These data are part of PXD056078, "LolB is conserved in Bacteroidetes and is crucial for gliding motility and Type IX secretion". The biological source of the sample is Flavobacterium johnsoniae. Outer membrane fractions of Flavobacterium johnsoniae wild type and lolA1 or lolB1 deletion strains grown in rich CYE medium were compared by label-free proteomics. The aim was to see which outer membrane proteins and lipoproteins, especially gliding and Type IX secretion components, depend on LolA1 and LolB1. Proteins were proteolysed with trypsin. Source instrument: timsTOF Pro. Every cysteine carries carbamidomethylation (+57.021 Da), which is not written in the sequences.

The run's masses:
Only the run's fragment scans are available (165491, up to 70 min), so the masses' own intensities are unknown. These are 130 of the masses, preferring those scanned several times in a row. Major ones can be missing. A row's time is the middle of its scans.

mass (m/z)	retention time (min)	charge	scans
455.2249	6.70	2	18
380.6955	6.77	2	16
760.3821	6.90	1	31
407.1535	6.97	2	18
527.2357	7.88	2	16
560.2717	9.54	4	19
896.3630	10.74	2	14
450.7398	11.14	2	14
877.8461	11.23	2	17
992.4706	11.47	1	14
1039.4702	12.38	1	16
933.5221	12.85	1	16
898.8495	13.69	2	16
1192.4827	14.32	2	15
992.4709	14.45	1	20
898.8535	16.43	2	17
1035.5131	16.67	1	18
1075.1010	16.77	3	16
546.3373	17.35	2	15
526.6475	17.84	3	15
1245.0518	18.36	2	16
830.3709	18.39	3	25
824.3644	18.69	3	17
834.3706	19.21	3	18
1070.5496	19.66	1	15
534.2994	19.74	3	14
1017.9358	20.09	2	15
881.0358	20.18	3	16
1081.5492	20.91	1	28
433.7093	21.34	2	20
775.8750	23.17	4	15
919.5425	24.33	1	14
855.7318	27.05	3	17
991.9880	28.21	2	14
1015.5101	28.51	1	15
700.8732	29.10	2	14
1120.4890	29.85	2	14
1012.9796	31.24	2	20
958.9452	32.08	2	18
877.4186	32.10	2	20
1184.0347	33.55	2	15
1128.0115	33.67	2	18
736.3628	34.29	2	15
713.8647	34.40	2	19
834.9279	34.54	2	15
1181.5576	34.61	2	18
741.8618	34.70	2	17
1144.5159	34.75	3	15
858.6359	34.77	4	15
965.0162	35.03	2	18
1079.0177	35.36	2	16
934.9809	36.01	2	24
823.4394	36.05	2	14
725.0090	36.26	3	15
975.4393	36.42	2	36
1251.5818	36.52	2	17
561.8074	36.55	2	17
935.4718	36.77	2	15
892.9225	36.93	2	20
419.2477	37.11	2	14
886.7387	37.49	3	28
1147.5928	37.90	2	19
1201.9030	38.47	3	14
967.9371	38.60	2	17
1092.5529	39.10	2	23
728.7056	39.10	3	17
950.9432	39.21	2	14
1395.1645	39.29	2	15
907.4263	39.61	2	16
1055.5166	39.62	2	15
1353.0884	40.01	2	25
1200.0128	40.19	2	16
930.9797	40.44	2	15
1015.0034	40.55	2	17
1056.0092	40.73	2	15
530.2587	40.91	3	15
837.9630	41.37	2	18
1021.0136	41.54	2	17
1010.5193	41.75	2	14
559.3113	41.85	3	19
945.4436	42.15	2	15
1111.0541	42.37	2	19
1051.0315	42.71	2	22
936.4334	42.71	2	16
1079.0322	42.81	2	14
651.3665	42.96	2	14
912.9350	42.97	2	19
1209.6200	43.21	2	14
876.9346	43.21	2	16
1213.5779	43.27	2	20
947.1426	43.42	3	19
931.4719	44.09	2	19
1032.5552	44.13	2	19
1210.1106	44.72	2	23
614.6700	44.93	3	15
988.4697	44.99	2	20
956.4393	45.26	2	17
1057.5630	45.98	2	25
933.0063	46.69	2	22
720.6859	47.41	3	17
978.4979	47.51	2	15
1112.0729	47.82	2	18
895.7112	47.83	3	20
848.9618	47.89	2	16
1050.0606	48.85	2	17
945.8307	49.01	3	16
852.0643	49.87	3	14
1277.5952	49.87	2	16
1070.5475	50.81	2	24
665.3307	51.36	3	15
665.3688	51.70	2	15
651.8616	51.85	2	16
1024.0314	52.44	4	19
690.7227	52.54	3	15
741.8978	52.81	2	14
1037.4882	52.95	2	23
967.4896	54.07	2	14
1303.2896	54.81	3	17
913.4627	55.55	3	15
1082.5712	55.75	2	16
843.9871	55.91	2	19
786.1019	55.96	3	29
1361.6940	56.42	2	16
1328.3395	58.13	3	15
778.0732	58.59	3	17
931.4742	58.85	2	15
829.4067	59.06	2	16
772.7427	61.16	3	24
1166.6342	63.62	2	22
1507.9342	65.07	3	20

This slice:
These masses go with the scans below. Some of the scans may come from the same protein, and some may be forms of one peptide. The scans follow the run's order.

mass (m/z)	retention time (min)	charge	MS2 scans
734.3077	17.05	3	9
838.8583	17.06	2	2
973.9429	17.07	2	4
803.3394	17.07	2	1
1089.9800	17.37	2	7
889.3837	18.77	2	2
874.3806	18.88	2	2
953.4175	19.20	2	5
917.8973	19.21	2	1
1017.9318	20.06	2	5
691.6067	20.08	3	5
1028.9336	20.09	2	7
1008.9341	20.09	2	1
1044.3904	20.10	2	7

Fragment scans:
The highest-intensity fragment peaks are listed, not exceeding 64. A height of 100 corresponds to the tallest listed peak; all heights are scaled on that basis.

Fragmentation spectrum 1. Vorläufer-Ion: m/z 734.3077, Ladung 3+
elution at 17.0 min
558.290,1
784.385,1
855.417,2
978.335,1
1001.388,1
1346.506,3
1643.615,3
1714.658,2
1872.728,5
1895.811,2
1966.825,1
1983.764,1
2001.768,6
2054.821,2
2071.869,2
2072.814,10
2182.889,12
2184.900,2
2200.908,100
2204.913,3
Ranked matches:
1) KAEGTAPEAPAAESESTTEASE with a calcium ion in place of two protons (+37.947 Da) (unlocalised) (uncertain)
Protein: Large ribosomal subunit protein bL17 (rplQ, A5FN14), if the peptide is right
Fragment ions:
558.290,1 b6
784.385,1 b8
855.417,2 b9
978.335,1 y9
1001.388,1 unassigned
1346.506,3 y13
1643.615,3 y16
1714.658,2 y17
1872.728,5 y19
1895.811,2 b19
1966.825,1 b20
1983.764,1 y20-H2O
2001.768,6 y20
2054.821,2 y21-H2O
2071.869,2 unassigned
2072.814,10 y21
2182.889,12 unassigned
2184.900,2 unassigned
2200.908,100 precursor
2204.913,3 unassigned

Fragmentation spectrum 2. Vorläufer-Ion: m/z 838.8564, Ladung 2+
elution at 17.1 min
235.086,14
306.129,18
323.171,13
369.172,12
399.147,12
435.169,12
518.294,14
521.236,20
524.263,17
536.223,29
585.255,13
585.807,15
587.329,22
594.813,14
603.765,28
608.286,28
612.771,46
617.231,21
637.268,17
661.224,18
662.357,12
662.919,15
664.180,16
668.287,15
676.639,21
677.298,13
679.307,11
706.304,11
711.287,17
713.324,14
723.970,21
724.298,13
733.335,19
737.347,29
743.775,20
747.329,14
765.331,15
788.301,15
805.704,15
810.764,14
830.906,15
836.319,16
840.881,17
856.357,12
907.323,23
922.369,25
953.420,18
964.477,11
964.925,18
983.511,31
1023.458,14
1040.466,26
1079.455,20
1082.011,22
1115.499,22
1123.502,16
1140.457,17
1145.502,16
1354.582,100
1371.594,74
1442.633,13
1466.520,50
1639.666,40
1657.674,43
Ranked matches:
1) APEAPAAESESTTEASE (secure)
Protein: Large ribosomal subunit protein bL17 (rplQ, A5FN14)
Fragment ions:
235.086,14 unassigned
306.129,18 y3
323.171,13 unassigned
369.172,12 b4
399.147,12 unassigned
435.169,12 y4
518.294,14 unassigned
521.236,20 unassigned
524.263,17 unassigned
536.223,29 y5
585.255,13 int PAAESE
585.807,15 unassigned
587.329,22 unassigned
594.813,14 unassigned
603.765,28 unassigned
608.286,28 unassigned
612.771,46 unassigned
617.231,21 unassigned
637.268,17 y6
661.224,18 unassigned
662.357,12 unassigned
662.919,15 unassigned
664.180,16 unassigned
668.287,15 unassigned
676.639,21 unassigned
677.298,13 unassigned
679.307,11 unassigned
706.304,11 unassigned
711.287,17 unassigned
713.324,14 unassigned
723.970,21 unassigned
724.298,13 y7
733.335,19 unassigned
737.347,29 b8
743.775,20 unassigned
747.329,14 unassigned
765.331,15 unassigned
788.301,15 unassigned
805.704,15 unassigned
810.764,14 unassigned
830.906,15 unassigned
836.319,16 unassigned
840.881,17 unassigned
856.357,12 unassigned
907.323,23 unassigned
922.369,25 y9-H2O
953.420,18 b10
964.477,11 unassigned
964.925,18 unassigned
983.511,31 unassigned
1023.458,14 unassigned
1040.466,26 b11
1079.455,20 unassigned
1082.011,22 unassigned
1115.499,22 unassigned
1123.502,16 b12-H2O
1140.457,17 y11
1145.502,16 unassigned
1354.582,100 unassigned
1371.594,74 b14
1442.633,13 b15
1466.520,50 unassigned
1639.666,40 unassigned
1657.674,43 unassigned

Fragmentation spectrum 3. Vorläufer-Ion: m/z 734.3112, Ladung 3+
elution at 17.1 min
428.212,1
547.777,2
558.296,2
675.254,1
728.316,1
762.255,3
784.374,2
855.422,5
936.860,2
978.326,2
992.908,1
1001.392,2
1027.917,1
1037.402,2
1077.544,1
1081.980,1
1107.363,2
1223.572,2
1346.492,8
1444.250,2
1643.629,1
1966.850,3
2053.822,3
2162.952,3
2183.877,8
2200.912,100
Ranked matches:
1) KAEGTAPEAPAAESESTTEASE plus a potassium ion in place of a proton (+37.956 Da), site not determined (uncertain)
Protein: Large ribosomal subunit protein bL17 (rplQ, A5FN14), if the peptide is right
Fragment ions:
428.212,1 b9 2+
547.777,2 b12 2+
558.296,2 b6
675.254,1 unassigned
728.316,1 precursor-H2O 3+
762.255,3 y7
784.374,2 b8
855.422,5 b9
936.860,2 unassigned
978.326,2 y9
992.908,1 unassigned
1001.392,2 unassigned
1027.917,1 unassigned
1037.402,2 unassigned
1077.544,1 unassigned
1081.980,1 unassigned
1107.363,2 y10
1223.572,2 b13
1346.492,8 y13
1444.250,2 unassigned
1643.629,1 y16
1966.850,3 b20
2053.822,3 b21
2162.952,3 unassigned
2183.877,8 unassigned
2200.912,100 precursor

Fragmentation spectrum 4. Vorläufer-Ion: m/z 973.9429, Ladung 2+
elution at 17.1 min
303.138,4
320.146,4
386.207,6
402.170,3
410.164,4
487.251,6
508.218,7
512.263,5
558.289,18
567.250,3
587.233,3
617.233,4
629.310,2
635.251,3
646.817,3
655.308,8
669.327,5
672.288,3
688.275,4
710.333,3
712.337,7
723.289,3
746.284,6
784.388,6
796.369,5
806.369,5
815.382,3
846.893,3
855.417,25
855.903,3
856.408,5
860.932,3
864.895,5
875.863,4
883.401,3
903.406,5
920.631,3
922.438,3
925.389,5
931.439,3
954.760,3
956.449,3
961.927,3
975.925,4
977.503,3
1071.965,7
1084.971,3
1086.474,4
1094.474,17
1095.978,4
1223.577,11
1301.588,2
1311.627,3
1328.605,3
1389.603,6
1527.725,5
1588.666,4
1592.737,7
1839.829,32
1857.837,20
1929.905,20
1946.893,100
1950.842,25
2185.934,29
Ranked matches:
1) KAEGTAPEAPAAESESTTEA (secure)
Protein: Large ribosomal subunit protein bL17 (rplQ, A5FN14)
Fragment ions:
303.138,4 unassigned
320.146,4 y3
386.207,6 b4
402.170,3 unassigned
410.164,4 unassigned
487.251,6 b5
508.218,7 y5
512.263,5 b11 2+
558.289,18 b6
567.250,3 unassigned
587.233,3 unassigned
617.233,4 unassigned
629.310,2 unassigned
635.251,3 unassigned
646.817,3 b14-H2O 2+
655.308,8 unassigned
669.327,5 unassigned
672.288,3 unassigned
688.275,4 unassigned
710.333,3 unassigned
712.337,7 unassigned
723.289,3 unassigned
746.284,6 unassigned
784.388,6 b8
796.369,5 unassigned
806.369,5 unassigned
815.382,3 unassigned
846.893,3 unassigned
855.417,25 b9
855.903,3 b18-H2O 2+
856.408,5 b18-H2O 2+ M+1
860.932,3 unassigned
864.895,5 b18 2+
875.863,4 unassigned
883.401,3 unassigned
903.406,5 unassigned
920.631,3 unassigned
922.438,3 unassigned
925.389,5 unassigned
931.439,3 unassigned
954.760,3 unassigned
956.449,3 unassigned
961.927,3 unassigned
975.925,4 unassigned
977.503,3 unassigned
1071.965,7 unassigned
1084.971,3 unassigned
1086.474,4 unassigned
1094.474,17 unassigned
1095.978,4 unassigned
1223.577,11 b13
1301.588,2 unassigned
1311.627,3 unassigned
1328.605,3 unassigned
1389.603,6 y14
1527.725,5 unassigned
1588.666,4 unassigned
1592.737,7 unassigned
1839.829,32 b19-H2O
1857.837,20 b19
1929.905,20 unassigned
1946.893,100 precursor
1950.842,25 unassigned
2185.934,29 unassigned

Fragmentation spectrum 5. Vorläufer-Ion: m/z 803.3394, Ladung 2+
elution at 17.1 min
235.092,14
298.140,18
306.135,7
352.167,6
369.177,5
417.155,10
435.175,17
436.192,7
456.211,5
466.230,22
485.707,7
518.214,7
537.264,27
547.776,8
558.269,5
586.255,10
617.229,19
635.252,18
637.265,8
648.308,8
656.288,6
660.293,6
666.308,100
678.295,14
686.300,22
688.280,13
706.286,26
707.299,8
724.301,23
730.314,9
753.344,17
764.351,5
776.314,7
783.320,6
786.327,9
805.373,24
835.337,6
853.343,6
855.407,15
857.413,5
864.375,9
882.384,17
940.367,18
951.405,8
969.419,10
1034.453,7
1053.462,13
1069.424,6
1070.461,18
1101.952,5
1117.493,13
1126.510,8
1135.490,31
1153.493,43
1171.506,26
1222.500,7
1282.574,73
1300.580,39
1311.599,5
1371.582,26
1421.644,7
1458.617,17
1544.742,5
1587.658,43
Compared with scan 2, the neutral mass is about 71.03 Da lighter. Shared peaks include that scan's y3, y4, y6 and y7. Moved by the same mass: scan 2's b4 to 298.140 (b3 here), b8 to 666.308 (b7 here), b10 to 882.384 (b9 here), b11 to 969.419 (b10 here), b15 to 1371.582 (b14 here).
Ranked matches:
1) PEAPAAESESTTEASE (secure)
Protein: Large ribosomal subunit protein bL17 (rplQ, A5FN14)
Fragment ions:
235.092,14 y2
298.140,18 b3
306.135,7 y3
352.167,6 unassigned
369.177,5 int EAPA
417.155,10 y4-H2O
435.175,17 y4
436.192,7 unassigned
456.211,5 int PAAES
466.230,22 b5
485.707,7 unassigned
518.214,7 y5-H2O
537.264,27 b6
547.776,8 unassigned
558.269,5 unassigned
586.255,10 unassigned
617.229,19 unassigned
635.252,18 unassigned
637.265,8 y6
648.308,8 b7-H2O
656.288,6 unassigned
660.293,6 unassigned
666.308,100 b7
678.295,14 unassigned
686.300,22 unassigned
688.280,13 unassigned
706.286,26 y7-H2O
707.299,8 unassigned
724.301,23 y7
730.314,9 unassigned
753.344,17 b8
764.351,5 unassigned
776.314,7 unassigned
783.320,6 unassigned
786.327,9 unassigned
805.373,24 unassigned
835.337,6 y8-H2O
853.343,6 y8
855.407,15 unassigned
857.413,5 unassigned
864.375,9 b9-H2O
882.384,17 b9
940.367,18 y9
951.405,8 b10-H2O
969.419,10 b10
1034.453,7 unassigned
1053.462,13 unassigned
1069.424,6 y10
1070.461,18 b11
1101.952,5 unassigned
1117.493,13 unassigned
1126.510,8 unassigned
1135.490,31 unassigned
1153.493,43 b12-H2O
1171.506,26 b12
1222.500,7 unassigned
1282.574,73 unassigned
1300.580,39 unassigned
1311.599,5 unassigned
1371.582,26 b14
1421.644,7 unassigned
1458.617,17 b15
1544.742,5 unassigned
1587.658,43 unassigned

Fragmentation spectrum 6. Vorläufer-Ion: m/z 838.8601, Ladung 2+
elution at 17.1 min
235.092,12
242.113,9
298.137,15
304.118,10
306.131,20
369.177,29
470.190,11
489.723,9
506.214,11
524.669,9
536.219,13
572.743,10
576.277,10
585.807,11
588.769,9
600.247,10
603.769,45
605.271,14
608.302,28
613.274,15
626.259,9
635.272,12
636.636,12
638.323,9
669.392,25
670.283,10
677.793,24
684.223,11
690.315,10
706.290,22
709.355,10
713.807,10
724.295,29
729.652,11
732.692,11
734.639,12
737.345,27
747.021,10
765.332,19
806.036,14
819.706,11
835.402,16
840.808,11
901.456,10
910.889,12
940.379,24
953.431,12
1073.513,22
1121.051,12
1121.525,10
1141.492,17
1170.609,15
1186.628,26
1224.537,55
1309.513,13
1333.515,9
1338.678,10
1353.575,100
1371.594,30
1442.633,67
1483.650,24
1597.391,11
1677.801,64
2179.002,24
Same precursor as scan 2 and at about the same time. The peaks in common include scan 2's b4, b8, b10, b14, b15, y3, y5 and y7.
Ranked matches:
1) APEAPAAESESTTEASE (secure)
Protein: Large ribosomal subunit protein bL17 (rplQ, A5FN14)
Fragment ions:
235.092,12 y2
242.113,9 unassigned
298.137,15 b3
304.118,10 unassigned
306.131,20 y3
369.177,29 b4
470.190,11 unassigned
489.723,9 unassigned
506.214,11 unassigned
524.669,9 unassigned
536.219,13 y5
572.743,10 unassigned
576.277,10 unassigned
585.807,11 unassigned
588.769,9 unassigned
600.247,10 unassigned
603.769,45 unassigned
605.271,14 unassigned
608.302,28 b7
613.274,15 unassigned
626.259,9 unassigned
635.272,12 unassigned
636.636,12 unassigned
638.323,9 unassigned
669.392,25 unassigned
670.283,10 unassigned
677.793,24 unassigned
684.223,11 unassigned
690.315,10 unassigned
706.290,22 y7-H2O
709.355,10 a8
713.807,10 unassigned
724.295,29 y7
729.652,11 unassigned
732.692,11 unassigned
734.639,12 unassigned
737.345,27 b8
747.021,10 unassigned
765.332,19 unassigned
806.036,14 unassigned
819.706,11 unassigned
835.402,16 unassigned
840.808,11 unassigned
901.456,10 unassigned
910.889,12 unassigned
940.379,24 y9
953.431,12 b10
1073.513,22 unassigned
1121.051,12 unassigned
1121.525,10 unassigned
1141.492,17 b12
1170.609,15 unassigned
1186.628,26 unassigned
1224.537,55 b13-H2O
1309.513,13 unassigned
1333.515,9 unassigned
1338.678,10 unassigned
1353.575,100 b14-H2O
1371.594,30 b14
1442.633,67 b15
1483.650,24 unassigned
1597.391,11 unassigned
1677.801,64 unassigned
2179.002,24 unassigned

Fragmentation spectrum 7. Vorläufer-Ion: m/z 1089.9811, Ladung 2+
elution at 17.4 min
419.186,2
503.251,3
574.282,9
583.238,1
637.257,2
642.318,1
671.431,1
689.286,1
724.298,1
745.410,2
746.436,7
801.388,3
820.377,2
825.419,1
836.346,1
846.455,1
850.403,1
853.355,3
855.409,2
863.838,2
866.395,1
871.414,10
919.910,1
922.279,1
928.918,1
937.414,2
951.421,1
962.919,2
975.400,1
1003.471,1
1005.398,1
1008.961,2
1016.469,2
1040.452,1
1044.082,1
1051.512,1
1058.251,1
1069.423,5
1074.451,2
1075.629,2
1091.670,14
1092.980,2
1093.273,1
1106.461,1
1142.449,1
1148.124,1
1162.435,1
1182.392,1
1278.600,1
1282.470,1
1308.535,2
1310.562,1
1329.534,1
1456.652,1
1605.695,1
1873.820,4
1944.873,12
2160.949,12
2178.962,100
Ranked matches: no reliable match

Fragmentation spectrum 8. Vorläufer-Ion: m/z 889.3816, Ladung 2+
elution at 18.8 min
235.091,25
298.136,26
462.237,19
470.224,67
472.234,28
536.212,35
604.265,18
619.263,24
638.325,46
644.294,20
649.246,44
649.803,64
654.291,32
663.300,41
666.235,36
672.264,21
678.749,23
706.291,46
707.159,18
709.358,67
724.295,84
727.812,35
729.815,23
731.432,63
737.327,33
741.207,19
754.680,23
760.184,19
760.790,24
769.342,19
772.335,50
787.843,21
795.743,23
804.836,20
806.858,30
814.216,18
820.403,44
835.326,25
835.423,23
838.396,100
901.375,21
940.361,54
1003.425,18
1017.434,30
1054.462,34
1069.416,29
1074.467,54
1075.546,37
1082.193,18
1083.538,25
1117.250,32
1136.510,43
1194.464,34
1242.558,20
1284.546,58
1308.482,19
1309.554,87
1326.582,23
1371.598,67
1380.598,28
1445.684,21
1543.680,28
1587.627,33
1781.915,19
Against scan 6, this peptide measures about 101.04 Da heavier. Recurring here: scan 6's y2, y5, y7 and y9. Shifted by that mass: that scan's b4 to 470.224 (b5 here), b7 to 709.358 (b8 here), b8 to 838.396 (b9 here), b10 to 1054.462 (b11 here), b12 to 1242.558 (b13 here).
Ranked matches:
1) TAPEAPAAESESTTEASE (favoured)
Protein: Large ribosomal subunit protein bL17 (rplQ, A5FN14), if the peptide is right
Fragment ions:
235.091,25 y2
298.136,26 unassigned
462.237,19 unassigned
470.224,67 b5
472.234,28 unassigned
536.212,35 y5
604.265,18 unassigned
619.263,24 y6-H2O
638.325,46 b7
644.294,20 unassigned
649.246,44 unassigned
649.803,64 unassigned
654.291,32 unassigned
663.300,41 unassigned
666.235,36 unassigned
672.264,21 unassigned
678.749,23 unassigned
706.291,46 y7-H2O
707.159,18 unassigned
709.358,67 b8
724.295,84 y7
727.812,35 unassigned
729.815,23 unassigned
731.432,63 unassigned
737.327,33 unassigned
741.207,19 unassigned
754.680,23 unassigned
760.184,19 unassigned
760.790,24 unassigned
769.342,19 unassigned
772.335,50 unassigned
787.843,21 unassigned
795.743,23 unassigned
804.836,20 unassigned
806.858,30 unassigned
814.216,18 unassigned
820.403,44 unassigned
835.326,25 y8-H2O
835.423,23 unassigned
838.396,100 b9
901.375,21 unassigned
940.361,54 y9
1003.425,18 unassigned
1017.434,30 unassigned
1054.462,34 b11
1069.416,29 y10
1074.467,54 unassigned
1075.546,37 unassigned
1082.193,18 unassigned
1083.538,25 unassigned
1117.250,32 unassigned
1136.510,43 unassigned
1194.464,34 unassigned
1242.558,20 b13
1284.546,58 unassigned
1308.482,19 unassigned
1309.554,87 unassigned
1326.582,23 unassigned
1371.598,67 unassigned
1380.598,28 unassigned
1445.684,21 unassigned
1543.680,28 b16
1587.627,33 unassigned
1781.915,19 unassigned

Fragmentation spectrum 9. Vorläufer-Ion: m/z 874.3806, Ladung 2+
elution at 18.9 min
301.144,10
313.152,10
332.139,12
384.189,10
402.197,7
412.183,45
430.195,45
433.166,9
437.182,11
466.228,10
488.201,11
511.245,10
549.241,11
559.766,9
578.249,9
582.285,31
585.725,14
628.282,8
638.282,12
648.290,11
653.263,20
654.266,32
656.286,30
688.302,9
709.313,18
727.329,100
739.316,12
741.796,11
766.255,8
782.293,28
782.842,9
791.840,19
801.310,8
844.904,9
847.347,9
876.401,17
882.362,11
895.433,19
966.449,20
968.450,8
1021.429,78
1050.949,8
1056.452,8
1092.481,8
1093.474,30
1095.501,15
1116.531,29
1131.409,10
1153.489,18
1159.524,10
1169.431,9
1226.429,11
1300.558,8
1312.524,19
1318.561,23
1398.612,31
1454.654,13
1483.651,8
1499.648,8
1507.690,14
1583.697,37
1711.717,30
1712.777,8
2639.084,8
Ranked matches:
1) AEGTAPEAPAAESESTTE (secure)
Protein: Large ribosomal subunit protein bL17 (rplQ, A5FN14)
Fragment ions:
301.144,10 unassigned
313.152,10 unassigned
332.139,12 y3-H2O
384.189,10 unassigned
402.197,7 a5
412.183,45 b5-H2O
430.195,45 b5
433.166,9 unassigned
437.182,11 y4
466.228,10 int PEAPA
488.201,11 unassigned
511.245,10 unassigned
549.241,11 unassigned
559.766,9 unassigned
578.249,9 unassigned
582.285,31 unassigned
585.725,14 unassigned
628.282,8 unassigned
638.282,12 b7-H2O
648.290,11 unassigned
653.263,20 y6
654.266,32 unassigned
656.286,30 b7
688.302,9 unassigned
709.313,18 b8-H2O
727.329,100 b8
739.316,12 unassigned
741.796,11 unassigned
766.255,8 unassigned
782.293,28 y7
782.842,9 unassigned
791.840,19 unassigned
801.310,8 unassigned
844.904,9 unassigned
847.347,9 unassigned
876.401,17 unassigned
882.362,11 unassigned
895.433,19 b10
966.449,20 b11
968.450,8 unassigned
1021.429,78 y10
1050.949,8 unassigned
1056.452,8 unassigned
1092.481,8 y11
1093.474,30 unassigned
1095.501,15 b12
1116.531,29 unassigned
1131.409,10 unassigned
1153.489,18 unassigned
1159.524,10 unassigned
1169.431,9 unassigned
1226.429,11 unassigned
1300.558,8 y13-H2O
1312.524,19 unassigned
1318.561,23 y13
1398.612,31 b15
1454.654,13 unassigned
1483.651,8 unassigned
1499.648,8 b16
1507.690,14 unassigned
1583.697,37 unassigned
1711.717,30 unassigned
1712.777,8 unassigned
2639.084,8 unassigned

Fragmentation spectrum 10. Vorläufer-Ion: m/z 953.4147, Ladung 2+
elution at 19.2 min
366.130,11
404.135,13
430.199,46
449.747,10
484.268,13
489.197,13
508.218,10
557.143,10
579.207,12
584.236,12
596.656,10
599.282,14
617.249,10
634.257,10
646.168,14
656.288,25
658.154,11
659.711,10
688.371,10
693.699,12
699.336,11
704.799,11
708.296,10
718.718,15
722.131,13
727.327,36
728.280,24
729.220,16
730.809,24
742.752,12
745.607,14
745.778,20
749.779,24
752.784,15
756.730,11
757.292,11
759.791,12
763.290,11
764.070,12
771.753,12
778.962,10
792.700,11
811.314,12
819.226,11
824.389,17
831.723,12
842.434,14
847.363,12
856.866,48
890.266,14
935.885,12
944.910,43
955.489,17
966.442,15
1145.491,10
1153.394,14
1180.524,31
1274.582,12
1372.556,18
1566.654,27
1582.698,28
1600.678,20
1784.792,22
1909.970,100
Relative to scan 9, this peptide measures about 158.07 Da heavier. Shared peaks include scan 9's b5, b7, b8 and b11.
Ranked matches:
1) AEGTAPEAPAAESESTTEAS (favoured)
Protein: Large ribosomal subunit protein bL17 (rplQ, A5FN14), if the peptide is right
Fragment ions:
366.130,11 unassigned
404.135,13 unassigned
430.199,46 b5
449.747,10 unassigned
484.268,13 unassigned
489.197,13 unassigned
508.218,10 y5
557.143,10 unassigned
579.207,12 unassigned
584.236,12 unassigned
596.656,10 unassigned
599.282,14 unassigned
617.249,10 unassigned
634.257,10 unassigned
646.168,14 unassigned
656.288,25 b7
658.154,11 unassigned
659.711,10 unassigned
688.371,10 unassigned
693.699,12 unassigned
699.336,11 unassigned
704.799,11 unassigned
708.296,10 unassigned
718.718,15 unassigned
722.131,13 unassigned
727.327,36 b8
728.280,24 unassigned
729.220,16 unassigned
730.809,24 unassigned
742.752,12 unassigned
745.607,14 unassigned
745.778,20 unassigned
749.779,24 unassigned
752.784,15 unassigned
756.730,11 unassigned
757.292,11 unassigned
759.791,12 unassigned
763.290,11 unassigned
764.070,12 unassigned
771.753,12 unassigned
778.962,10 unassigned
792.700,11 unassigned
811.314,12 unassigned
819.226,11 unassigned
824.389,17 b9
831.723,12 unassigned
842.434,14 unassigned
847.363,12 unassigned
856.866,48 unassigned
890.266,14 unassigned
935.885,12 unassigned
944.910,43 precursor-NH3 2+
955.489,17 unassigned
966.442,15 b11
1145.491,10 unassigned
1153.394,14 unassigned
1180.524,31 unassigned
1274.582,12 unassigned
1372.556,18 unassigned
1566.654,27 unassigned
1582.698,28 b17-H2O
1600.678,20 b17
1784.792,22 unassigned
1909.970,100 unassigned

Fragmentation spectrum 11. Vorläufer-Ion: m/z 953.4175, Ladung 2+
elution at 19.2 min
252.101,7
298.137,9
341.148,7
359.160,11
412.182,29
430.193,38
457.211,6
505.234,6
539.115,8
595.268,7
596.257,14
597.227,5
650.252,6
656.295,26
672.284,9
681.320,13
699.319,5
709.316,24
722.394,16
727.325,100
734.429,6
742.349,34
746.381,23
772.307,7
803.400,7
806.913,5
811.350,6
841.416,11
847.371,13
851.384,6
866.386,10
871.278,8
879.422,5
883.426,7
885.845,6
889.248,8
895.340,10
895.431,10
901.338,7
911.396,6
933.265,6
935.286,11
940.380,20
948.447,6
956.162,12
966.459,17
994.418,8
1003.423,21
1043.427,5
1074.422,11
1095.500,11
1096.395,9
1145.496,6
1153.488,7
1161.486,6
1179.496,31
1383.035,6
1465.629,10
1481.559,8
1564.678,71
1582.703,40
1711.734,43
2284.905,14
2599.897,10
Compared with scan 9, the neutral mass is about 158.07 Da heavier. The peaks in common include that scan's b5, b7, b8, b10, b11 and b12. Moved by the same mass: scan 9's y4 to 595.268 (y6 here), y6 to 811.350 (y8 here), y7 to 940.380 (y9 here), y10 to 1179.496 (y12 here).
Ranked matches:
1) AEGTAPEAPAAESESTTEAS (probable)
Protein: Large ribosomal subunit protein bL17 (rplQ, A5FN14)
Fragment ions:
252.101,7 unassigned
298.137,9 unassigned
341.148,7 b4-H2O
359.160,11 b4
412.182,29 b5-H2O
430.193,38 b5
457.211,6 unassigned
505.234,6 unassigned
539.115,8 unassigned
595.268,7 y6
596.257,14 unassigned
597.227,5 unassigned
650.252,6 unassigned
656.295,26 b7
672.284,9 unassigned
681.320,13 unassigned
699.319,5 unassigned
709.316,24 b8-H2O
722.394,16 unassigned
727.325,100 b8
734.429,6 unassigned
742.349,34 unassigned
746.381,23 unassigned
772.307,7 unassigned
803.400,7 unassigned
806.913,5 unassigned
811.350,6 y8
841.416,11 unassigned
847.371,13 unassigned
851.384,6 unassigned
866.386,10 unassigned
871.278,8 unassigned
879.422,5 unassigned
883.426,7 unassigned
885.845,6 unassigned
889.248,8 unassigned
895.340,10 unassigned
895.431,10 b10
901.338,7 unassigned
911.396,6 unassigned
933.265,6 unassigned
935.286,11 unassigned
940.380,20 y9
948.447,6 b11-H2O
956.162,12 unassigned
966.459,17 b11
994.418,8 unassigned
1003.423,21 unassigned
1043.427,5 unassigned
1074.422,11 unassigned
1095.500,11 b12
1096.395,9 unassigned
1145.496,6 unassigned
1153.488,7 unassigned
1161.486,6 y12-H2O
1179.496,31 y12
1383.035,6 unassigned
1465.629,10 unassigned
1481.559,8 unassigned
1564.678,71 unassigned
1582.703,40 b17-H2O
1711.734,43 b18-H2O
2284.905,14 unassigned
2599.897,10 unassigned

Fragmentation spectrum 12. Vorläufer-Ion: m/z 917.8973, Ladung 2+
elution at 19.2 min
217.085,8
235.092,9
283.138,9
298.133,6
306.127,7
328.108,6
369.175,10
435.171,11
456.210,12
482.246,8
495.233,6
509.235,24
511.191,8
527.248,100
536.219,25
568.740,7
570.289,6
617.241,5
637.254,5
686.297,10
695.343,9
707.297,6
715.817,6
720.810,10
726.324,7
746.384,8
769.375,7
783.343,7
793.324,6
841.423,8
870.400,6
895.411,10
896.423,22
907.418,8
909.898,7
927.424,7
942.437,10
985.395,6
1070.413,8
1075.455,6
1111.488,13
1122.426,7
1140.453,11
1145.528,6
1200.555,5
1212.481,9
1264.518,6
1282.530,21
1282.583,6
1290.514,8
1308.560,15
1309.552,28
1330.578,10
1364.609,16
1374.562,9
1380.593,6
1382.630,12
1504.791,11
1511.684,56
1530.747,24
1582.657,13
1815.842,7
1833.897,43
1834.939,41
Compared with scan 6, this peptide measures about 158.07 Da heavier. The peaks in common include scan 6's y2, y3 and y5. Moved by the same mass: scan 6's b3 to 456.210 (b5 here), b4 to 527.248 (b6 here), b8 to 895.411 (b10 here), b10 to 1111.488 (b12 here).
Ranked matches:
1) GTAPEAPAAESESTTEASE (secure)
Protein: Large ribosomal subunit protein bL17 (rplQ, A5FN14)
Fragment ions:
217.085,8 y2-H2O
235.092,9 y2
283.138,9 unassigned
298.133,6 unassigned
306.127,7 y3
328.108,6 unassigned
369.175,10 int APEA
435.171,11 y4
456.210,12 b5
482.246,8 unassigned
495.233,6 unassigned
509.235,24 b6-H2O
511.191,8 unassigned
527.248,100 b6
536.219,25 y5
568.740,7 unassigned
570.289,6 unassigned
617.241,5 unassigned
637.254,5 unassigned
686.297,10 unassigned
695.343,9 b8
707.297,6 unassigned
715.817,6 unassigned
720.810,10 unassigned
726.324,7 unassigned
746.384,8 unassigned
769.375,7 unassigned
783.343,7 unassigned
793.324,6 unassigned
841.423,8 unassigned
870.400,6 unassigned
895.411,10 b10
896.423,22 unassigned
907.418,8 unassigned
909.898,7 unassigned
927.424,7 unassigned
942.437,10 unassigned
985.395,6 unassigned
1070.413,8 unassigned
1075.455,6 unassigned
1111.488,13 b12
1122.426,7 y11-H2O
1140.453,11 y11
1145.528,6 unassigned
1200.555,5 unassigned
1212.481,9 unassigned
1264.518,6 unassigned
1282.530,21 unassigned
1282.583,6 unassigned
1290.514,8 y13-H2O
1308.560,15 y13
1309.552,28 unassigned
1330.578,10 unassigned
1364.609,16 unassigned
1374.562,9 unassigned
1380.593,6 unassigned
1382.630,12 b15-H2O
1504.791,11 unassigned
1511.684,56 unassigned
1530.747,24 unassigned
1582.657,13 b17-H2O
1815.842,7 unassigned
1833.897,43 unassigned
1834.939,41 unassigned

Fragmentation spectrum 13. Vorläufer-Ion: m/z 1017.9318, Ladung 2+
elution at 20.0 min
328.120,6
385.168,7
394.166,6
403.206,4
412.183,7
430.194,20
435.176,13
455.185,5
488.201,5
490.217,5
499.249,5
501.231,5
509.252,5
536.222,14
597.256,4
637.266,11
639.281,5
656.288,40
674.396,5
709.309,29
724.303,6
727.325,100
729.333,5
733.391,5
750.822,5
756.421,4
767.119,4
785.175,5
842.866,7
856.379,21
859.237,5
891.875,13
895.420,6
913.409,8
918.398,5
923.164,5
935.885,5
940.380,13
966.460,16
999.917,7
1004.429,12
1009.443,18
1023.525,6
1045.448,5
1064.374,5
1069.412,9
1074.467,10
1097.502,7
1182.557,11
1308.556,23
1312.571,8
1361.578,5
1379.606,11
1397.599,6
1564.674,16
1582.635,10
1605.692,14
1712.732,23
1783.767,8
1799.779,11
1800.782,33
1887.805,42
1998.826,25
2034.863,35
Compared with scan 11, the neutral mass is about 129.03 Da heavier. Shared peaks include that scan's b5, b7, b8, b10 and b11. Shifted by that mass: that scan's y6 to 724.303 (y7 here), y8 to 940.380 (y9 here), y9 to 1069.412 (y10 here).
Ranked matches:
1) AEGTAPEAPAAESESTTEASE (secure)
Protein: Large ribosomal subunit protein bL17 (rplQ, A5FN14)
Fragment ions:
328.120,6 unassigned
385.168,7 unassigned
394.166,6 unassigned
403.206,4 unassigned
412.183,7 b5-H2O
430.194,20 b5
435.176,13 y4
455.185,5 unassigned
488.201,5 unassigned
490.217,5 unassigned
499.249,5 unassigned
501.231,5 unassigned
509.252,5 unassigned
536.222,14 y5
597.256,4 unassigned
637.266,11 y6
639.281,5 unassigned
656.288,40 b7
674.396,5 unassigned
709.309,29 b8-H2O
724.303,6 y7
727.325,100 b8
729.333,5 unassigned
733.391,5 unassigned
750.822,5 unassigned
756.421,4 unassigned
767.119,4 unassigned
785.175,5 unassigned
842.866,7 unassigned
856.379,21 unassigned
859.237,5 unassigned
891.875,13 unassigned
895.420,6 b10
913.409,8 unassigned
918.398,5 unassigned
923.164,5 unassigned
935.885,5 unassigned
940.380,13 y9
966.460,16 b11
999.917,7 unassigned
1004.429,12 unassigned
1009.443,18 unassigned
1023.525,6 unassigned
1045.448,5 unassigned
1064.374,5 unassigned
1069.412,9 y10
1074.467,10 unassigned
1097.502,7 unassigned
1182.557,11 unassigned
1308.556,23 y13
1312.571,8 unassigned
1361.578,5 y14-H2O
1379.606,11 y14
1397.599,6 unassigned
1564.674,16 unassigned
1582.635,10 unassigned
1605.692,14 y16
1712.732,23 unassigned
1783.767,8 unassigned
1799.779,11 unassigned
1800.782,33 b19
1887.805,42 b20
1998.826,25 unassigned
2034.863,35 precursor

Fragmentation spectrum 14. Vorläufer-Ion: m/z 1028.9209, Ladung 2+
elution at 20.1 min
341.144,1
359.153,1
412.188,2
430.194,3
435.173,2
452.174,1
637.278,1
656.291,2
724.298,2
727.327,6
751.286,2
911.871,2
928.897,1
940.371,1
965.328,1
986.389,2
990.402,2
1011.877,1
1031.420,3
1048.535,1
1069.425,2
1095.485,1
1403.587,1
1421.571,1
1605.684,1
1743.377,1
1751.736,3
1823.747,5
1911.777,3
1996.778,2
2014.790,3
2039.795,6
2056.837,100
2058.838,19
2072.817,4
Ranked matches: no peptide assigned

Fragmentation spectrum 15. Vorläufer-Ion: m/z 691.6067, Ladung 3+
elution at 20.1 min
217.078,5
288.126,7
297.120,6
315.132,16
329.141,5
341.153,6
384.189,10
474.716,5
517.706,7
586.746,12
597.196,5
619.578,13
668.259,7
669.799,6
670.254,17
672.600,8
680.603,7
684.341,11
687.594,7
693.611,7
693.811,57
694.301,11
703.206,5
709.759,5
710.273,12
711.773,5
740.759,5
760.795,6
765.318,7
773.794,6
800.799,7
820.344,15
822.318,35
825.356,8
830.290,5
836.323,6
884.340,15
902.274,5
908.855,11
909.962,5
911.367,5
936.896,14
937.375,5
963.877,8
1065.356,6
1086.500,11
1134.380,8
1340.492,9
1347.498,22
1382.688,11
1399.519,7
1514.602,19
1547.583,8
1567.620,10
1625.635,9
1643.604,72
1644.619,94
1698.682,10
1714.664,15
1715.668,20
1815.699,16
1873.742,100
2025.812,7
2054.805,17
Ranked matches:
1) AEGTAPEAPAAESESTTEASE, carrying a calcium ion in place of two protons (+37.947 Da) at an undetermined site (uncertain)
Protein: Large ribosomal subunit protein bL17 (rplQ, A5FN14), if the peptide is right
Fragment ions:
217.078,5 y2-H2O
288.126,7 unassigned
297.120,6 unassigned
315.132,16 unassigned
329.141,5 unassigned
341.153,6 unassigned
384.189,10 unassigned
474.716,5 unassigned
517.706,7 unassigned
586.746,12 unassigned
597.196,5 unassigned
619.578,13 unassigned
668.259,7 unassigned
669.799,6 unassigned
670.254,17 unassigned
672.600,8 unassigned
680.603,7 unassigned
684.341,11 unassigned
687.594,7 unassigned
693.611,7 unassigned
693.811,57 unassigned
694.301,11 unassigned
703.206,5 unassigned
709.759,5 unassigned
710.273,12 unassigned
711.773,5 unassigned
740.759,5 unassigned
760.795,6 unassigned
765.318,7 unassigned
773.794,6 unassigned
800.799,7 unassigned
820.344,15 unassigned
822.318,35 unassigned
825.356,8 unassigned
830.290,5 unassigned
836.323,6 unassigned
884.340,15 unassigned
902.274,5 unassigned
908.855,11 unassigned
909.962,5 unassigned
911.367,5 unassigned
936.896,14 unassigned
937.375,5 unassigned
963.877,8 unassigned
1065.356,6 unassigned
1086.500,11 unassigned
1134.380,8 unassigned
1340.492,9 unassigned
1347.498,22 unassigned
1382.688,11 unassigned
1399.519,7 y14-H2O
1514.602,19 unassigned
1547.583,8 unassigned
1567.620,10 unassigned
1625.635,9 y16-H2O
1643.604,72 y16
1644.619,94 y16 M+1
1698.682,10 unassigned
1714.664,15 y17
1715.668,20 y17 M+1
1815.699,16 y18
1873.742,100 unassigned
2025.812,7 unassigned
2054.805,17 unassigned

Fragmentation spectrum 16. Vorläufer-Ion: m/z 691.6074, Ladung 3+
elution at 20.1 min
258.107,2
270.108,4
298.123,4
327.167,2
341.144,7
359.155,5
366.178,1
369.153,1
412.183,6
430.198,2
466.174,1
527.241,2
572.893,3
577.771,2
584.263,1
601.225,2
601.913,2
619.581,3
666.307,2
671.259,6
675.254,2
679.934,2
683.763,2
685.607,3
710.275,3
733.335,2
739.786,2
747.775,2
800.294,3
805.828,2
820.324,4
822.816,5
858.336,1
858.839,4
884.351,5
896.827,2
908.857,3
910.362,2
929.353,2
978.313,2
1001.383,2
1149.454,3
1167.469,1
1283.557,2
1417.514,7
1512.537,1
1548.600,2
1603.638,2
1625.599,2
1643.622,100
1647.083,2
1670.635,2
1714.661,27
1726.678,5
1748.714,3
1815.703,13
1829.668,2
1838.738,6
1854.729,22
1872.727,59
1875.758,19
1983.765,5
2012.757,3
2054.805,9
Ranked matches:
1) AEGTAPEAPAAESESTTEASE plus a calcium ion in place of two protons (+37.947 Da), site not determined (uncertain)
Protein: Large ribosomal subunit protein bL17 (rplQ, A5FN14), if the peptide is right
Fragment ions:
258.107,2 b3
270.108,4 unassigned
298.123,4 unassigned
327.167,2 int GTAP
341.144,7 b4-H2O
359.155,5 b4
366.178,1 unassigned
369.153,1 unassigned
412.183,6 b5-H2O
430.198,2 b5
466.174,1 unassigned
527.241,2 b6
572.893,3 unassigned
577.771,2 unassigned
584.263,1 unassigned
601.225,2 unassigned
601.913,2 unassigned
619.581,3 unassigned
666.307,2 unassigned
671.259,6 unassigned
675.254,2 unassigned
679.934,2 unassigned
683.763,2 unassigned
685.607,3 precursor-H2O 3+
710.275,3 unassigned
733.335,2 unassigned
739.786,2 unassigned
747.775,2 unassigned
800.294,3 unassigned
805.828,2 unassigned
820.324,4 unassigned
822.816,5 unassigned
858.336,1 unassigned
858.839,4 unassigned
884.351,5 unassigned
896.827,2 unassigned
908.857,3 unassigned
910.362,2 unassigned
929.353,2 unassigned
978.313,2 y9
1001.383,2 unassigned
1149.454,3 unassigned
1167.469,1 unassigned
1283.557,2 unassigned
1417.514,7 y14
1512.537,1 unassigned
1548.600,2 unassigned
1603.638,2 unassigned
1625.599,2 y16-H2O
1643.622,100 y16
1647.083,2 unassigned
1670.635,2 unassigned
1714.661,27 y17
1726.678,5 unassigned
1748.714,3 unassigned
1815.703,13 y18
1829.668,2 unassigned
1838.738,6 b19
1854.729,22 y19-H2O
1872.727,59 y19
1875.758,19 unassigned
1983.765,5 y20-H2O
2012.757,3 unassigned
2054.805,9 unassigned

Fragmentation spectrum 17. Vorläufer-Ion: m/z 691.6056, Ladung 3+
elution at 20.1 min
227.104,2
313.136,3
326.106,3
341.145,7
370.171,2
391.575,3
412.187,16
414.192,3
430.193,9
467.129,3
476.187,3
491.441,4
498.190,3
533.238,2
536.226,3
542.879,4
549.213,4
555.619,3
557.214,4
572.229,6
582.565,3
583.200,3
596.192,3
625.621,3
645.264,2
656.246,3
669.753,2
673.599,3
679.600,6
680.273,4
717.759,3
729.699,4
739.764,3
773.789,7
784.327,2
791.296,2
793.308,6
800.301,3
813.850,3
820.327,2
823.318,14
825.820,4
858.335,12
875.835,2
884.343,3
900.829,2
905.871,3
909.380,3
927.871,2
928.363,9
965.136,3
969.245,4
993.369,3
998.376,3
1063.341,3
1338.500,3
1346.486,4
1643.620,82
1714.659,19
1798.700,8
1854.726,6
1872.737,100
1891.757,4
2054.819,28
Ranked matches:
1) AEGTAPEAPAAESESTTEASE + a calcium ion in place of two protons (+37.947 Da) (site open) (uncertain)
Protein: Large ribosomal subunit protein bL17 (rplQ, A5FN14), if the peptide is right
Fragment ions:
227.104,2 int PE
313.136,3 unassigned
326.106,3 unassigned
341.145,7 b4-H2O
370.171,2 unassigned
391.575,3 unassigned
412.187,16 b5-H2O
414.192,3 unassigned
430.193,9 b5
467.129,3 unassigned
476.187,3 unassigned
491.441,4 unassigned
498.190,3 unassigned
533.238,2 unassigned
536.226,3 y5
542.879,4 unassigned
549.213,4 unassigned
555.619,3 unassigned
557.214,4 unassigned
572.229,6 unassigned
582.565,3 unassigned
583.200,3 unassigned
596.192,3 unassigned
625.621,3 unassigned
645.264,2 unassigned
656.246,3 unassigned
669.753,2 unassigned
673.599,3 unassigned
679.600,6 unassigned
680.273,4 unassigned
717.759,3 unassigned
729.699,4 unassigned
739.764,3 unassigned
773.789,7 unassigned
784.327,2 unassigned
791.296,2 unassigned
793.308,6 unassigned
800.301,3 unassigned
813.850,3 unassigned
820.327,2 unassigned
823.318,14 unassigned
825.820,4 unassigned
858.335,12 unassigned
875.835,2 unassigned
884.343,3 unassigned
900.829,2 unassigned
905.871,3 unassigned
909.380,3 unassigned
927.871,2 unassigned
928.363,9 unassigned
965.136,3 unassigned
969.245,4 unassigned
993.369,3 unassigned
998.376,3 unassigned
1063.341,3 unassigned
1338.500,3 unassigned
1346.486,4 y13
1643.620,82 y16
1714.659,19 y17
1798.700,8 unassigned
1854.726,6 y19-H2O
1872.737,100 y19
1891.757,4 unassigned
2054.819,28 unassigned

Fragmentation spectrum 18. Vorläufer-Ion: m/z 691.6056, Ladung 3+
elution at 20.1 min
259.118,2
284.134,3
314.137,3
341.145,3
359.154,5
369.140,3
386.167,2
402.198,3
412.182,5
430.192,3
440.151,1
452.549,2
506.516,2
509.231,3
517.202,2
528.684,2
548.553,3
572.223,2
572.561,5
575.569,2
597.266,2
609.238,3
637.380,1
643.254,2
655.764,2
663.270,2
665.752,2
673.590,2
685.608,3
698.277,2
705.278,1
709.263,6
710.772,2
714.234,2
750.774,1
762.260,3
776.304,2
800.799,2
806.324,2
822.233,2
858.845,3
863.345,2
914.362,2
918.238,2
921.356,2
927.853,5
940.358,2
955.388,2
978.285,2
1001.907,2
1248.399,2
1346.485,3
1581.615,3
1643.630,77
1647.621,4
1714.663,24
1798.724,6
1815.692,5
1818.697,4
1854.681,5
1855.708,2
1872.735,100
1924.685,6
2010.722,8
Ranked matches:
1) AEGTAPEAPAAESESTTEASE, carrying a calcium ion in place of two protons (+37.947 Da) at an undetermined site (uncertain)
Protein: Large ribosomal subunit protein bL17 (rplQ, A5FN14), if the peptide is right
Fragment ions:
259.118,2 unassigned
284.134,3 unassigned
314.137,3 unassigned
341.145,3 b4-H2O
359.154,5 b4
369.140,3 unassigned
386.167,2 unassigned
402.198,3 a5
412.182,5 b5-H2O
430.192,3 b5
440.151,1 unassigned
452.549,2 unassigned
506.516,2 unassigned
509.231,3 b6-H2O
517.202,2 unassigned
528.684,2 unassigned
548.553,3 unassigned
572.223,2 unassigned
572.561,5 unassigned
575.569,2 unassigned
597.266,2 unassigned
609.238,3 unassigned
637.380,1 unassigned
643.254,2 unassigned
655.764,2 unassigned
663.270,2 unassigned
665.752,2 unassigned
673.590,2 unassigned
685.608,3 precursor-H2O 3+
698.277,2 unassigned
705.278,1 unassigned
709.263,6 unassigned
710.772,2 unassigned
714.234,2 unassigned
750.774,1 unassigned
762.260,3 y7
776.304,2 unassigned
800.799,2 unassigned
806.324,2 unassigned
822.233,2 unassigned
858.845,3 unassigned
863.345,2 unassigned
914.362,2 unassigned
918.238,2 unassigned
921.356,2 unassigned
927.853,5 unassigned
940.358,2 unassigned
955.388,2 unassigned
978.285,2 unassigned
1001.907,2 unassigned
1248.399,2 unassigned
1346.485,3 y13
1581.615,3 unassigned
1643.630,77 y16
1647.621,4 unassigned
1714.663,24 y17
1798.724,6 unassigned
1815.692,5 y18
1818.697,4 unassigned
1854.681,5 unassigned
1855.708,2 unassigned
1872.735,100 y19
1924.685,6 unassigned
2010.722,8 unassigned

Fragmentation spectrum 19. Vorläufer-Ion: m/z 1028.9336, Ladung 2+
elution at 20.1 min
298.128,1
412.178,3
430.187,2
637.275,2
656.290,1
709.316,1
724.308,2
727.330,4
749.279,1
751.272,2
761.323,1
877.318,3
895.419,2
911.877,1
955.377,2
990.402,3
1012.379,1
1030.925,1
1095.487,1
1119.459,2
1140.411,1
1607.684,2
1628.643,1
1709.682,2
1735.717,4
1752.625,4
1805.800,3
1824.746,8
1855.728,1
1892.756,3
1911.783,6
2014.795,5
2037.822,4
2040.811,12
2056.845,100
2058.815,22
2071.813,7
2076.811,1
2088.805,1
Ranked matches:
1) AEGTAPEAPAAESESTTEASE, carrying a sodium ion in place of a proton (+21.982 Da) at an undetermined site (uncertain)
Protein: Large ribosomal subunit protein bL17 (rplQ, A5FN14), if the peptide is right
Fragment ions:
298.128,1 unassigned
412.178,3 b5-H2O
430.187,2 b5
637.275,2 y6
656.290,1 b7
709.316,1 b8-H2O
724.308,2 y7
727.330,4 b8
749.279,1 unassigned
751.272,2 unassigned
761.323,1 unassigned
877.318,3 unassigned
895.419,2 b10
911.877,1 unassigned
955.377,2 unassigned
990.402,3 unassigned
1012.379,1 unassigned
1030.925,1 unassigned
1095.487,1 b12
1119.459,2 unassigned
1140.411,1 unassigned
1607.684,2 unassigned
1628.643,1 unassigned
1709.682,2 unassigned
1735.717,4 unassigned
1752.625,4 unassigned
1805.800,3 unassigned
1824.746,8 unassigned
1855.728,1 unassigned
1892.756,3 unassigned
1911.783,6 unassigned
2014.795,5 unassigned
2037.822,4 unassigned
2040.811,12 unassigned
2056.845,100 precursor
2058.815,22 unassigned
2071.813,7 unassigned
2076.811,1 unassigned
2088.805,1 unassigned

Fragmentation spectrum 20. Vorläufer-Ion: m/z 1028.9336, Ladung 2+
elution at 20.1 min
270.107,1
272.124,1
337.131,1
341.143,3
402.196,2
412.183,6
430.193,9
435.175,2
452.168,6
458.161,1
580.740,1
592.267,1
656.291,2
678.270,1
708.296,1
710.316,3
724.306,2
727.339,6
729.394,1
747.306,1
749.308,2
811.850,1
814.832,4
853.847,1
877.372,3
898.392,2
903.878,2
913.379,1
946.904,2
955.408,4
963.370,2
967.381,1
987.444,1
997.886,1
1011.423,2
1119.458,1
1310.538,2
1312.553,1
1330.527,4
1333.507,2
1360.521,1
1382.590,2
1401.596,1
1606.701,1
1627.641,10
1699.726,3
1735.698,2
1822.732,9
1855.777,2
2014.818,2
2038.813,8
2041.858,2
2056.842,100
Ranked matches:
1) AEGTAPEAPAAESESTTEASE plus a sodium ion in place of a proton (+21.982 Da), site not determined (uncertain)
Protein: Large ribosomal subunit protein bL17 (rplQ, A5FN14), if the peptide is right
Fragment ions:
270.107,1 unassigned
272.124,1 unassigned
337.131,1 unassigned
341.143,3 b4-H2O
402.196,2 a5
412.183,6 b5-H2O
430.193,9 b5
435.175,2 y4
452.168,6 unassigned
458.161,1 unassigned
580.740,1 unassigned
592.267,1 unassigned
656.291,2 b7
678.270,1 unassigned
708.296,1 unassigned
710.316,3 unassigned
724.306,2 y7
727.339,6 b8
729.394,1 unassigned
747.306,1 unassigned
749.308,2 unassigned
811.850,1 unassigned
814.832,4 unassigned
853.847,1 unassigned
877.372,3 unassigned
898.392,2 unassigned
903.878,2 unassigned
913.379,1 unassigned
946.904,2 unassigned
955.408,4 unassigned
963.370,2 unassigned
967.381,1 unassigned
987.444,1 unassigned
997.886,1 unassigned
1011.423,2 unassigned
1119.458,1 unassigned
1310.538,2 unassigned
1312.553,1 unassigned
1330.527,4 y13
1333.507,2 unassigned
1360.521,1 unassigned
1382.590,2 unassigned
1401.596,1 unassigned
1606.701,1 unassigned
1627.641,10 y16
1699.726,3 unassigned
1735.698,2 unassigned
1822.732,9 b19
1855.777,2 unassigned
2014.818,2 unassigned
2038.813,8 unassigned
2041.858,2 unassigned
2056.842,100 precursor

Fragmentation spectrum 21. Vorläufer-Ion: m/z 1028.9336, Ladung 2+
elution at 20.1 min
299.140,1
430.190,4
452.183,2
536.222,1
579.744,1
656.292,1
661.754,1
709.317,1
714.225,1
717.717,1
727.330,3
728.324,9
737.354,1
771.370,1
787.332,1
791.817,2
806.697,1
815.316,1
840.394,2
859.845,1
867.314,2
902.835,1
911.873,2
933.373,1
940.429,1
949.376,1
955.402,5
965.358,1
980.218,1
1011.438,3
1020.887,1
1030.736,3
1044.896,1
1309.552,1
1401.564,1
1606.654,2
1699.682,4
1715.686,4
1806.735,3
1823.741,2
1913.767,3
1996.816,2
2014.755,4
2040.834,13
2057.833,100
Ranked matches:
1) AEGTAPEAPAAESESTTEASE with a sodium ion in place of a proton (+21.982 Da); the site is not settled (uncertain)
Protein: Large ribosomal subunit protein bL17 (rplQ, A5FN14), if the peptide is right
Fragment ions:
299.140,1 unassigned
430.190,4 b5
452.183,2 unassigned
536.222,1 y5
579.744,1 unassigned
656.292,1 b7
661.754,1 unassigned
709.317,1 b8-H2O
714.225,1 unassigned
717.717,1 unassigned
727.330,3 b8
728.324,9 unassigned
737.354,1 unassigned
771.370,1 unassigned
787.332,1 unassigned
791.817,2 unassigned
806.697,1 unassigned
815.316,1 unassigned
840.394,2 unassigned
859.845,1 unassigned
867.314,2 unassigned
902.835,1 unassigned
911.873,2 unassigned
933.373,1 unassigned
940.429,1 unassigned
949.376,1 unassigned
955.402,5 unassigned
965.358,1 unassigned
980.218,1 unassigned
1011.438,3 unassigned
1020.887,1 unassigned
1030.736,3 unassigned
1044.896,1 unassigned
1309.552,1 unassigned
1401.564,1 y14
1606.654,2 unassigned
1699.682,4 unassigned
1715.686,4 unassigned
1806.735,3 unassigned
1823.741,2 unassigned
1913.767,3 unassigned
1996.816,2 unassigned
2014.755,4 unassigned
2040.834,13 unassigned
2057.833,100 unassigned

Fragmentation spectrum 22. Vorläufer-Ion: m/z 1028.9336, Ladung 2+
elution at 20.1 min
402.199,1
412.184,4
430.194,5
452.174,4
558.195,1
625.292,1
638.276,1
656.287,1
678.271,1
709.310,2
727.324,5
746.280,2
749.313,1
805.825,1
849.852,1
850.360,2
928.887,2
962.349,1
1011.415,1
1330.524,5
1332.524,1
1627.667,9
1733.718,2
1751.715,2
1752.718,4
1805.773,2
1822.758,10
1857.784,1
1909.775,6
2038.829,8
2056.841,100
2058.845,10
Ranked matches:
1) AEGTAPEAPAAESESTTEASE plus a sodium ion in place of a proton (+21.982 Da), site not determined (uncertain)
Protein: Large ribosomal subunit protein bL17 (rplQ, A5FN14), if the peptide is right
Fragment ions:
402.199,1 a5
412.184,4 b5-H2O
430.194,5 b5
452.174,4 unassigned
558.195,1 y5
625.292,1 unassigned
638.276,1 b7-H2O
656.287,1 b7
678.271,1 unassigned
709.310,2 b8-H2O
727.324,5 b8
746.280,2 y7
749.313,1 unassigned
805.825,1 unassigned
849.852,1 unassigned
850.360,2 unassigned
928.887,2 unassigned
962.349,1 y9
1011.415,1 unassigned
1330.524,5 y13
1332.524,1 unassigned
1627.667,9 y16
1733.718,2 b18-H2O
1751.715,2 b18
1752.718,4 unassigned
1805.773,2 unassigned
1822.758,10 b19
1857.784,1 unassigned
1909.775,6 b20
2038.829,8 unassigned
2056.841,100 precursor
2058.845,10 unassigned

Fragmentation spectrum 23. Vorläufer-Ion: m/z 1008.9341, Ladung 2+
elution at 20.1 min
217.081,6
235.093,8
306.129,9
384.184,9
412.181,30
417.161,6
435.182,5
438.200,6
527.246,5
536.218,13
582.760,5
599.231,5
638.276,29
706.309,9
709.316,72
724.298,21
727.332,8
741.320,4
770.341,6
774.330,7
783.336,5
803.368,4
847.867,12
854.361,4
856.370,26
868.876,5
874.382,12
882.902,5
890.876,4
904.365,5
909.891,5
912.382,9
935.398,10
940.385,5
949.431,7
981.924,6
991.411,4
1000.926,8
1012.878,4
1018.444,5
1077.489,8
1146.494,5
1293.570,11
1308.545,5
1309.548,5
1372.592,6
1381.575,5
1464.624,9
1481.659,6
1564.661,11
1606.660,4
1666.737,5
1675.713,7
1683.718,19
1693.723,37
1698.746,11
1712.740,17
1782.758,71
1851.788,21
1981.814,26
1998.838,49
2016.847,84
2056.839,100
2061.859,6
Ranked matches:
1) AEGTAPE[Dehydrated]APAAESESTTEASE (outside chance)
2) AEGT[Dehydrated]APEAPAAESESTTEASE (outside chance)
The site of the modification is ambiguous.
Protein: Large ribosomal subunit protein bL17 (rplQ, A5FN14), if the peptide is right
Fragment ions, taking the likeliest candidate:
217.081,6 y2-H2O
235.093,8 y2
306.129,9 y3
384.184,9 unassigned
412.181,30 b5-H2O
417.161,6 y4-H2O
435.182,5 unassigned
438.200,6 unassigned
527.246,5 b6
536.218,13 y5
582.760,5 unassigned
599.231,5 unassigned
638.276,29 b7
706.309,9 unassigned
709.316,72 b8
724.298,21 y7
727.332,8 unassigned
741.320,4 unassigned
770.341,6 unassigned
774.330,7 unassigned
783.336,5 unassigned
803.368,4 unassigned
847.867,12 unassigned
854.361,4 unassigned
856.370,26 unassigned
868.876,5 unassigned
874.382,12 unassigned
882.902,5 unassigned
890.876,4 unassigned
904.365,5 unassigned
909.891,5 unassigned
912.382,9 unassigned
935.398,10 unassigned
940.385,5 y9
949.431,7 unassigned
981.924,6 unassigned
991.411,4 unassigned
1000.926,8 unassigned
1012.878,4 unassigned
1018.444,5 unassigned
1077.489,8 b12
1146.494,5 b13-H2O
1293.570,11 b14
1308.545,5 y13
1309.548,5 y13 M+1
1372.592,6 unassigned
1381.575,5 unassigned
1464.624,9 unassigned
1481.659,6 b16
1564.661,11 b17-H2O
1606.660,4 unassigned
1666.737,5 unassigned
1675.713,7 unassigned
1683.718,19 unassigned
1693.723,37 b18-H2O
1698.746,11 unassigned
1712.740,17 unassigned
1782.758,71 b19
1851.788,21 b20-H2O
1981.814,26 unassigned
1998.838,49 unassigned
2016.847,84 precursor
2056.839,100 unassigned
2061.859,6 unassigned

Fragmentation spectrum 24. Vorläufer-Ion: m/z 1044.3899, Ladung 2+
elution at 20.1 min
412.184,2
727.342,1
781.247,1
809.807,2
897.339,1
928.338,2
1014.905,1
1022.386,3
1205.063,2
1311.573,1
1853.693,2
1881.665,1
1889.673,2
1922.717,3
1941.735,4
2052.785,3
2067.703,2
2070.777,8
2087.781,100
Ranked matches:
1) AEGTAPEAPAAESESTTEASE, carrying an iron(III) ion in place of three protons (+52.911 Da) at an undetermined site (uncertain)
Protein: Large ribosomal subunit protein bL17 (rplQ, A5FN14), if the peptide is right
Fragment ions:
412.184,2 b5-H2O
727.342,1 unassigned
781.247,1 unassigned
809.807,2 unassigned
897.339,1 unassigned
928.338,2 unassigned
1014.905,1 unassigned
1022.386,3 unassigned
1205.063,2 unassigned
1311.573,1 unassigned
1853.693,2 b19
1881.665,1 unassigned
1889.673,2 unassigned
1922.717,3 b20-H2O
1941.735,4 unassigned
2052.785,3 unassigned
2067.703,2 unassigned
2070.777,8 unassigned
2087.781,100 precursor

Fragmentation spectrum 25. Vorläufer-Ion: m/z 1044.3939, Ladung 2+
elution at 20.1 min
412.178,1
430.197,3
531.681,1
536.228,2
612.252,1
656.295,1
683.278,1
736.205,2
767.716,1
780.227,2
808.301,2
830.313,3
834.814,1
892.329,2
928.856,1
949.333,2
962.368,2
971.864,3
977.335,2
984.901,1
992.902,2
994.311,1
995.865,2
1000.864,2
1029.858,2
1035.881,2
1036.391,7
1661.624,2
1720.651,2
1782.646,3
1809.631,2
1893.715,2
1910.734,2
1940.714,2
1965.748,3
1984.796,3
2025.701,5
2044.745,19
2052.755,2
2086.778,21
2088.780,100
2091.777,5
Ranked matches:
1) AEGTAPEAPAAESESTTEASE, carrying an iron(III) ion in place of three protons (+52.911 Da) at an undetermined site (uncertain)
Protein: Large ribosomal subunit protein bL17 (rplQ, A5FN14), if the peptide is right
Fragment ions:
412.178,1 b5-H2O
430.197,3 b5
531.681,1 unassigned
536.228,2 y5
612.252,1 unassigned
656.295,1 b7
683.278,1 unassigned
736.205,2 unassigned
767.716,1 unassigned
780.227,2 unassigned
808.301,2 unassigned
830.313,3 unassigned
834.814,1 unassigned
892.329,2 unassigned
928.856,1 unassigned
949.333,2 unassigned
962.368,2 unassigned
971.864,3 unassigned
977.335,2 unassigned
984.901,1 unassigned
992.902,2 unassigned
994.311,1 unassigned
995.865,2 unassigned
1000.864,2 unassigned
1029.858,2 unassigned
1035.881,2 precursor-NH3 2+
1036.391,7 unassigned
1661.624,2 unassigned
1720.651,2 unassigned
1782.646,3 b18
1809.631,2 unassigned
1893.715,2 unassigned
1910.734,2 unassigned
1940.714,2 b20
1965.748,3 unassigned
1984.796,3 unassigned
2025.701,5 unassigned
2044.745,19 unassigned
2052.755,2 unassigned
2086.778,21 unassigned
2088.780,100 unassigned
2091.777,5 unassigned

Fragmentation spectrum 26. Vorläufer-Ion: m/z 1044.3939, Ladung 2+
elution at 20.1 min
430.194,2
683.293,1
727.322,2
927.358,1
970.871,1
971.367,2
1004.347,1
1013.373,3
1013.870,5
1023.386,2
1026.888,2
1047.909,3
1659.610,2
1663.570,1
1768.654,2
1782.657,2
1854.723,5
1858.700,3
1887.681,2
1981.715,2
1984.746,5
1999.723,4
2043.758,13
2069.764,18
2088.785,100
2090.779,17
Ranked matches:
1) AEGTAPEAPAAESESTTEASE + an iron(III) ion in place of three protons (+52.911 Da) (site open) (uncertain)
Protein: Large ribosomal subunit protein bL17 (rplQ, A5FN14), if the peptide is right
Fragment ions:
430.194,2 b5
683.293,1 unassigned
727.322,2 unassigned
927.358,1 unassigned
970.871,1 unassigned
971.367,2 unassigned
1004.347,1 unassigned
1013.373,3 unassigned
1013.870,5 unassigned
1023.386,2 unassigned
1026.888,2 unassigned
1047.909,3 unassigned
1659.610,2 unassigned
1663.570,1 unassigned
1768.654,2 unassigned
1782.657,2 b18
1854.723,5 unassigned
1858.700,3 unassigned
1887.681,2 y19
1981.715,2 unassigned
1984.746,5 unassigned
1999.723,4 unassigned
2043.758,13 unassigned
2069.764,18 unassigned
2088.785,100 unassigned
2090.779,17 unassigned

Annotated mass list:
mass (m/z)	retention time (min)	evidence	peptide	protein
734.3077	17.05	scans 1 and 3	KAEGTAPEAPAAESESTTEASE with a calcium ion in place of two protons (+37.947 Da) (unlocalised) (only a guess)	rplQ, if the peptide is right
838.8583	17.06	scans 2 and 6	APEAPAAESESTTEASE	rplQ
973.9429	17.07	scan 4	KAEGTAPEAPAAESESTTEA	rplQ
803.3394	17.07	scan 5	PEAPAAESESTTEASE	rplQ
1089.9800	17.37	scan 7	unknown	-
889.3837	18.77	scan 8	TAPEAPAAESESTTEASE (uncertain)	rplQ, if the peptide is right
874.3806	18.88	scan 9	AEGTAPEAPAAESESTTE	rplQ
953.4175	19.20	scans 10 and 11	AEGTAPEAPAAESESTTEAS	rplQ
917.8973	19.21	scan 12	GTAPEAPAAESESTTEASE	rplQ
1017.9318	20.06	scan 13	AEGTAPEAPAAESESTTEASE	rplQ
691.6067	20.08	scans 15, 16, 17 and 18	AEGTAPEAPAAESESTTEASE and a calcium ion in place of two protons (+37.947 Da), position not fixed by the fragments (only a guess)	rplQ, if the peptide is right
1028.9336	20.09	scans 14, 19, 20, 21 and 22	AEGTAPEAPAAESESTTEASE plus a sodium ion in place of a proton (+21.982 Da), site not determined (only a guess)	rplQ, if the peptide is right
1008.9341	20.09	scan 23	AEGTAPE[Dehydrated]APAAESESTTEASE (only a guess)	rplQ, if the peptide is right
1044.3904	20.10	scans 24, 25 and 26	AEGTAPEAPAAESESTTEASE and an iron(III) ion in place of three protons (+52.911 Da), position not fixed by the fragments (only a guess)	rplQ, if the peptide is right

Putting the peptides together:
- Scans 2, 4, 5, 6, 9, 11, 12 and 13: 7 peptides of Large ribosomal subunit protein bL17 (rplQ, A5FN14). These scans cover residues 142-163 of its 163 residues. Scans 1, 3, 8, 10, 15, 16, 17, 18, 19, 20, 21, 22, 23, 24, 25 and 26 may belong here too.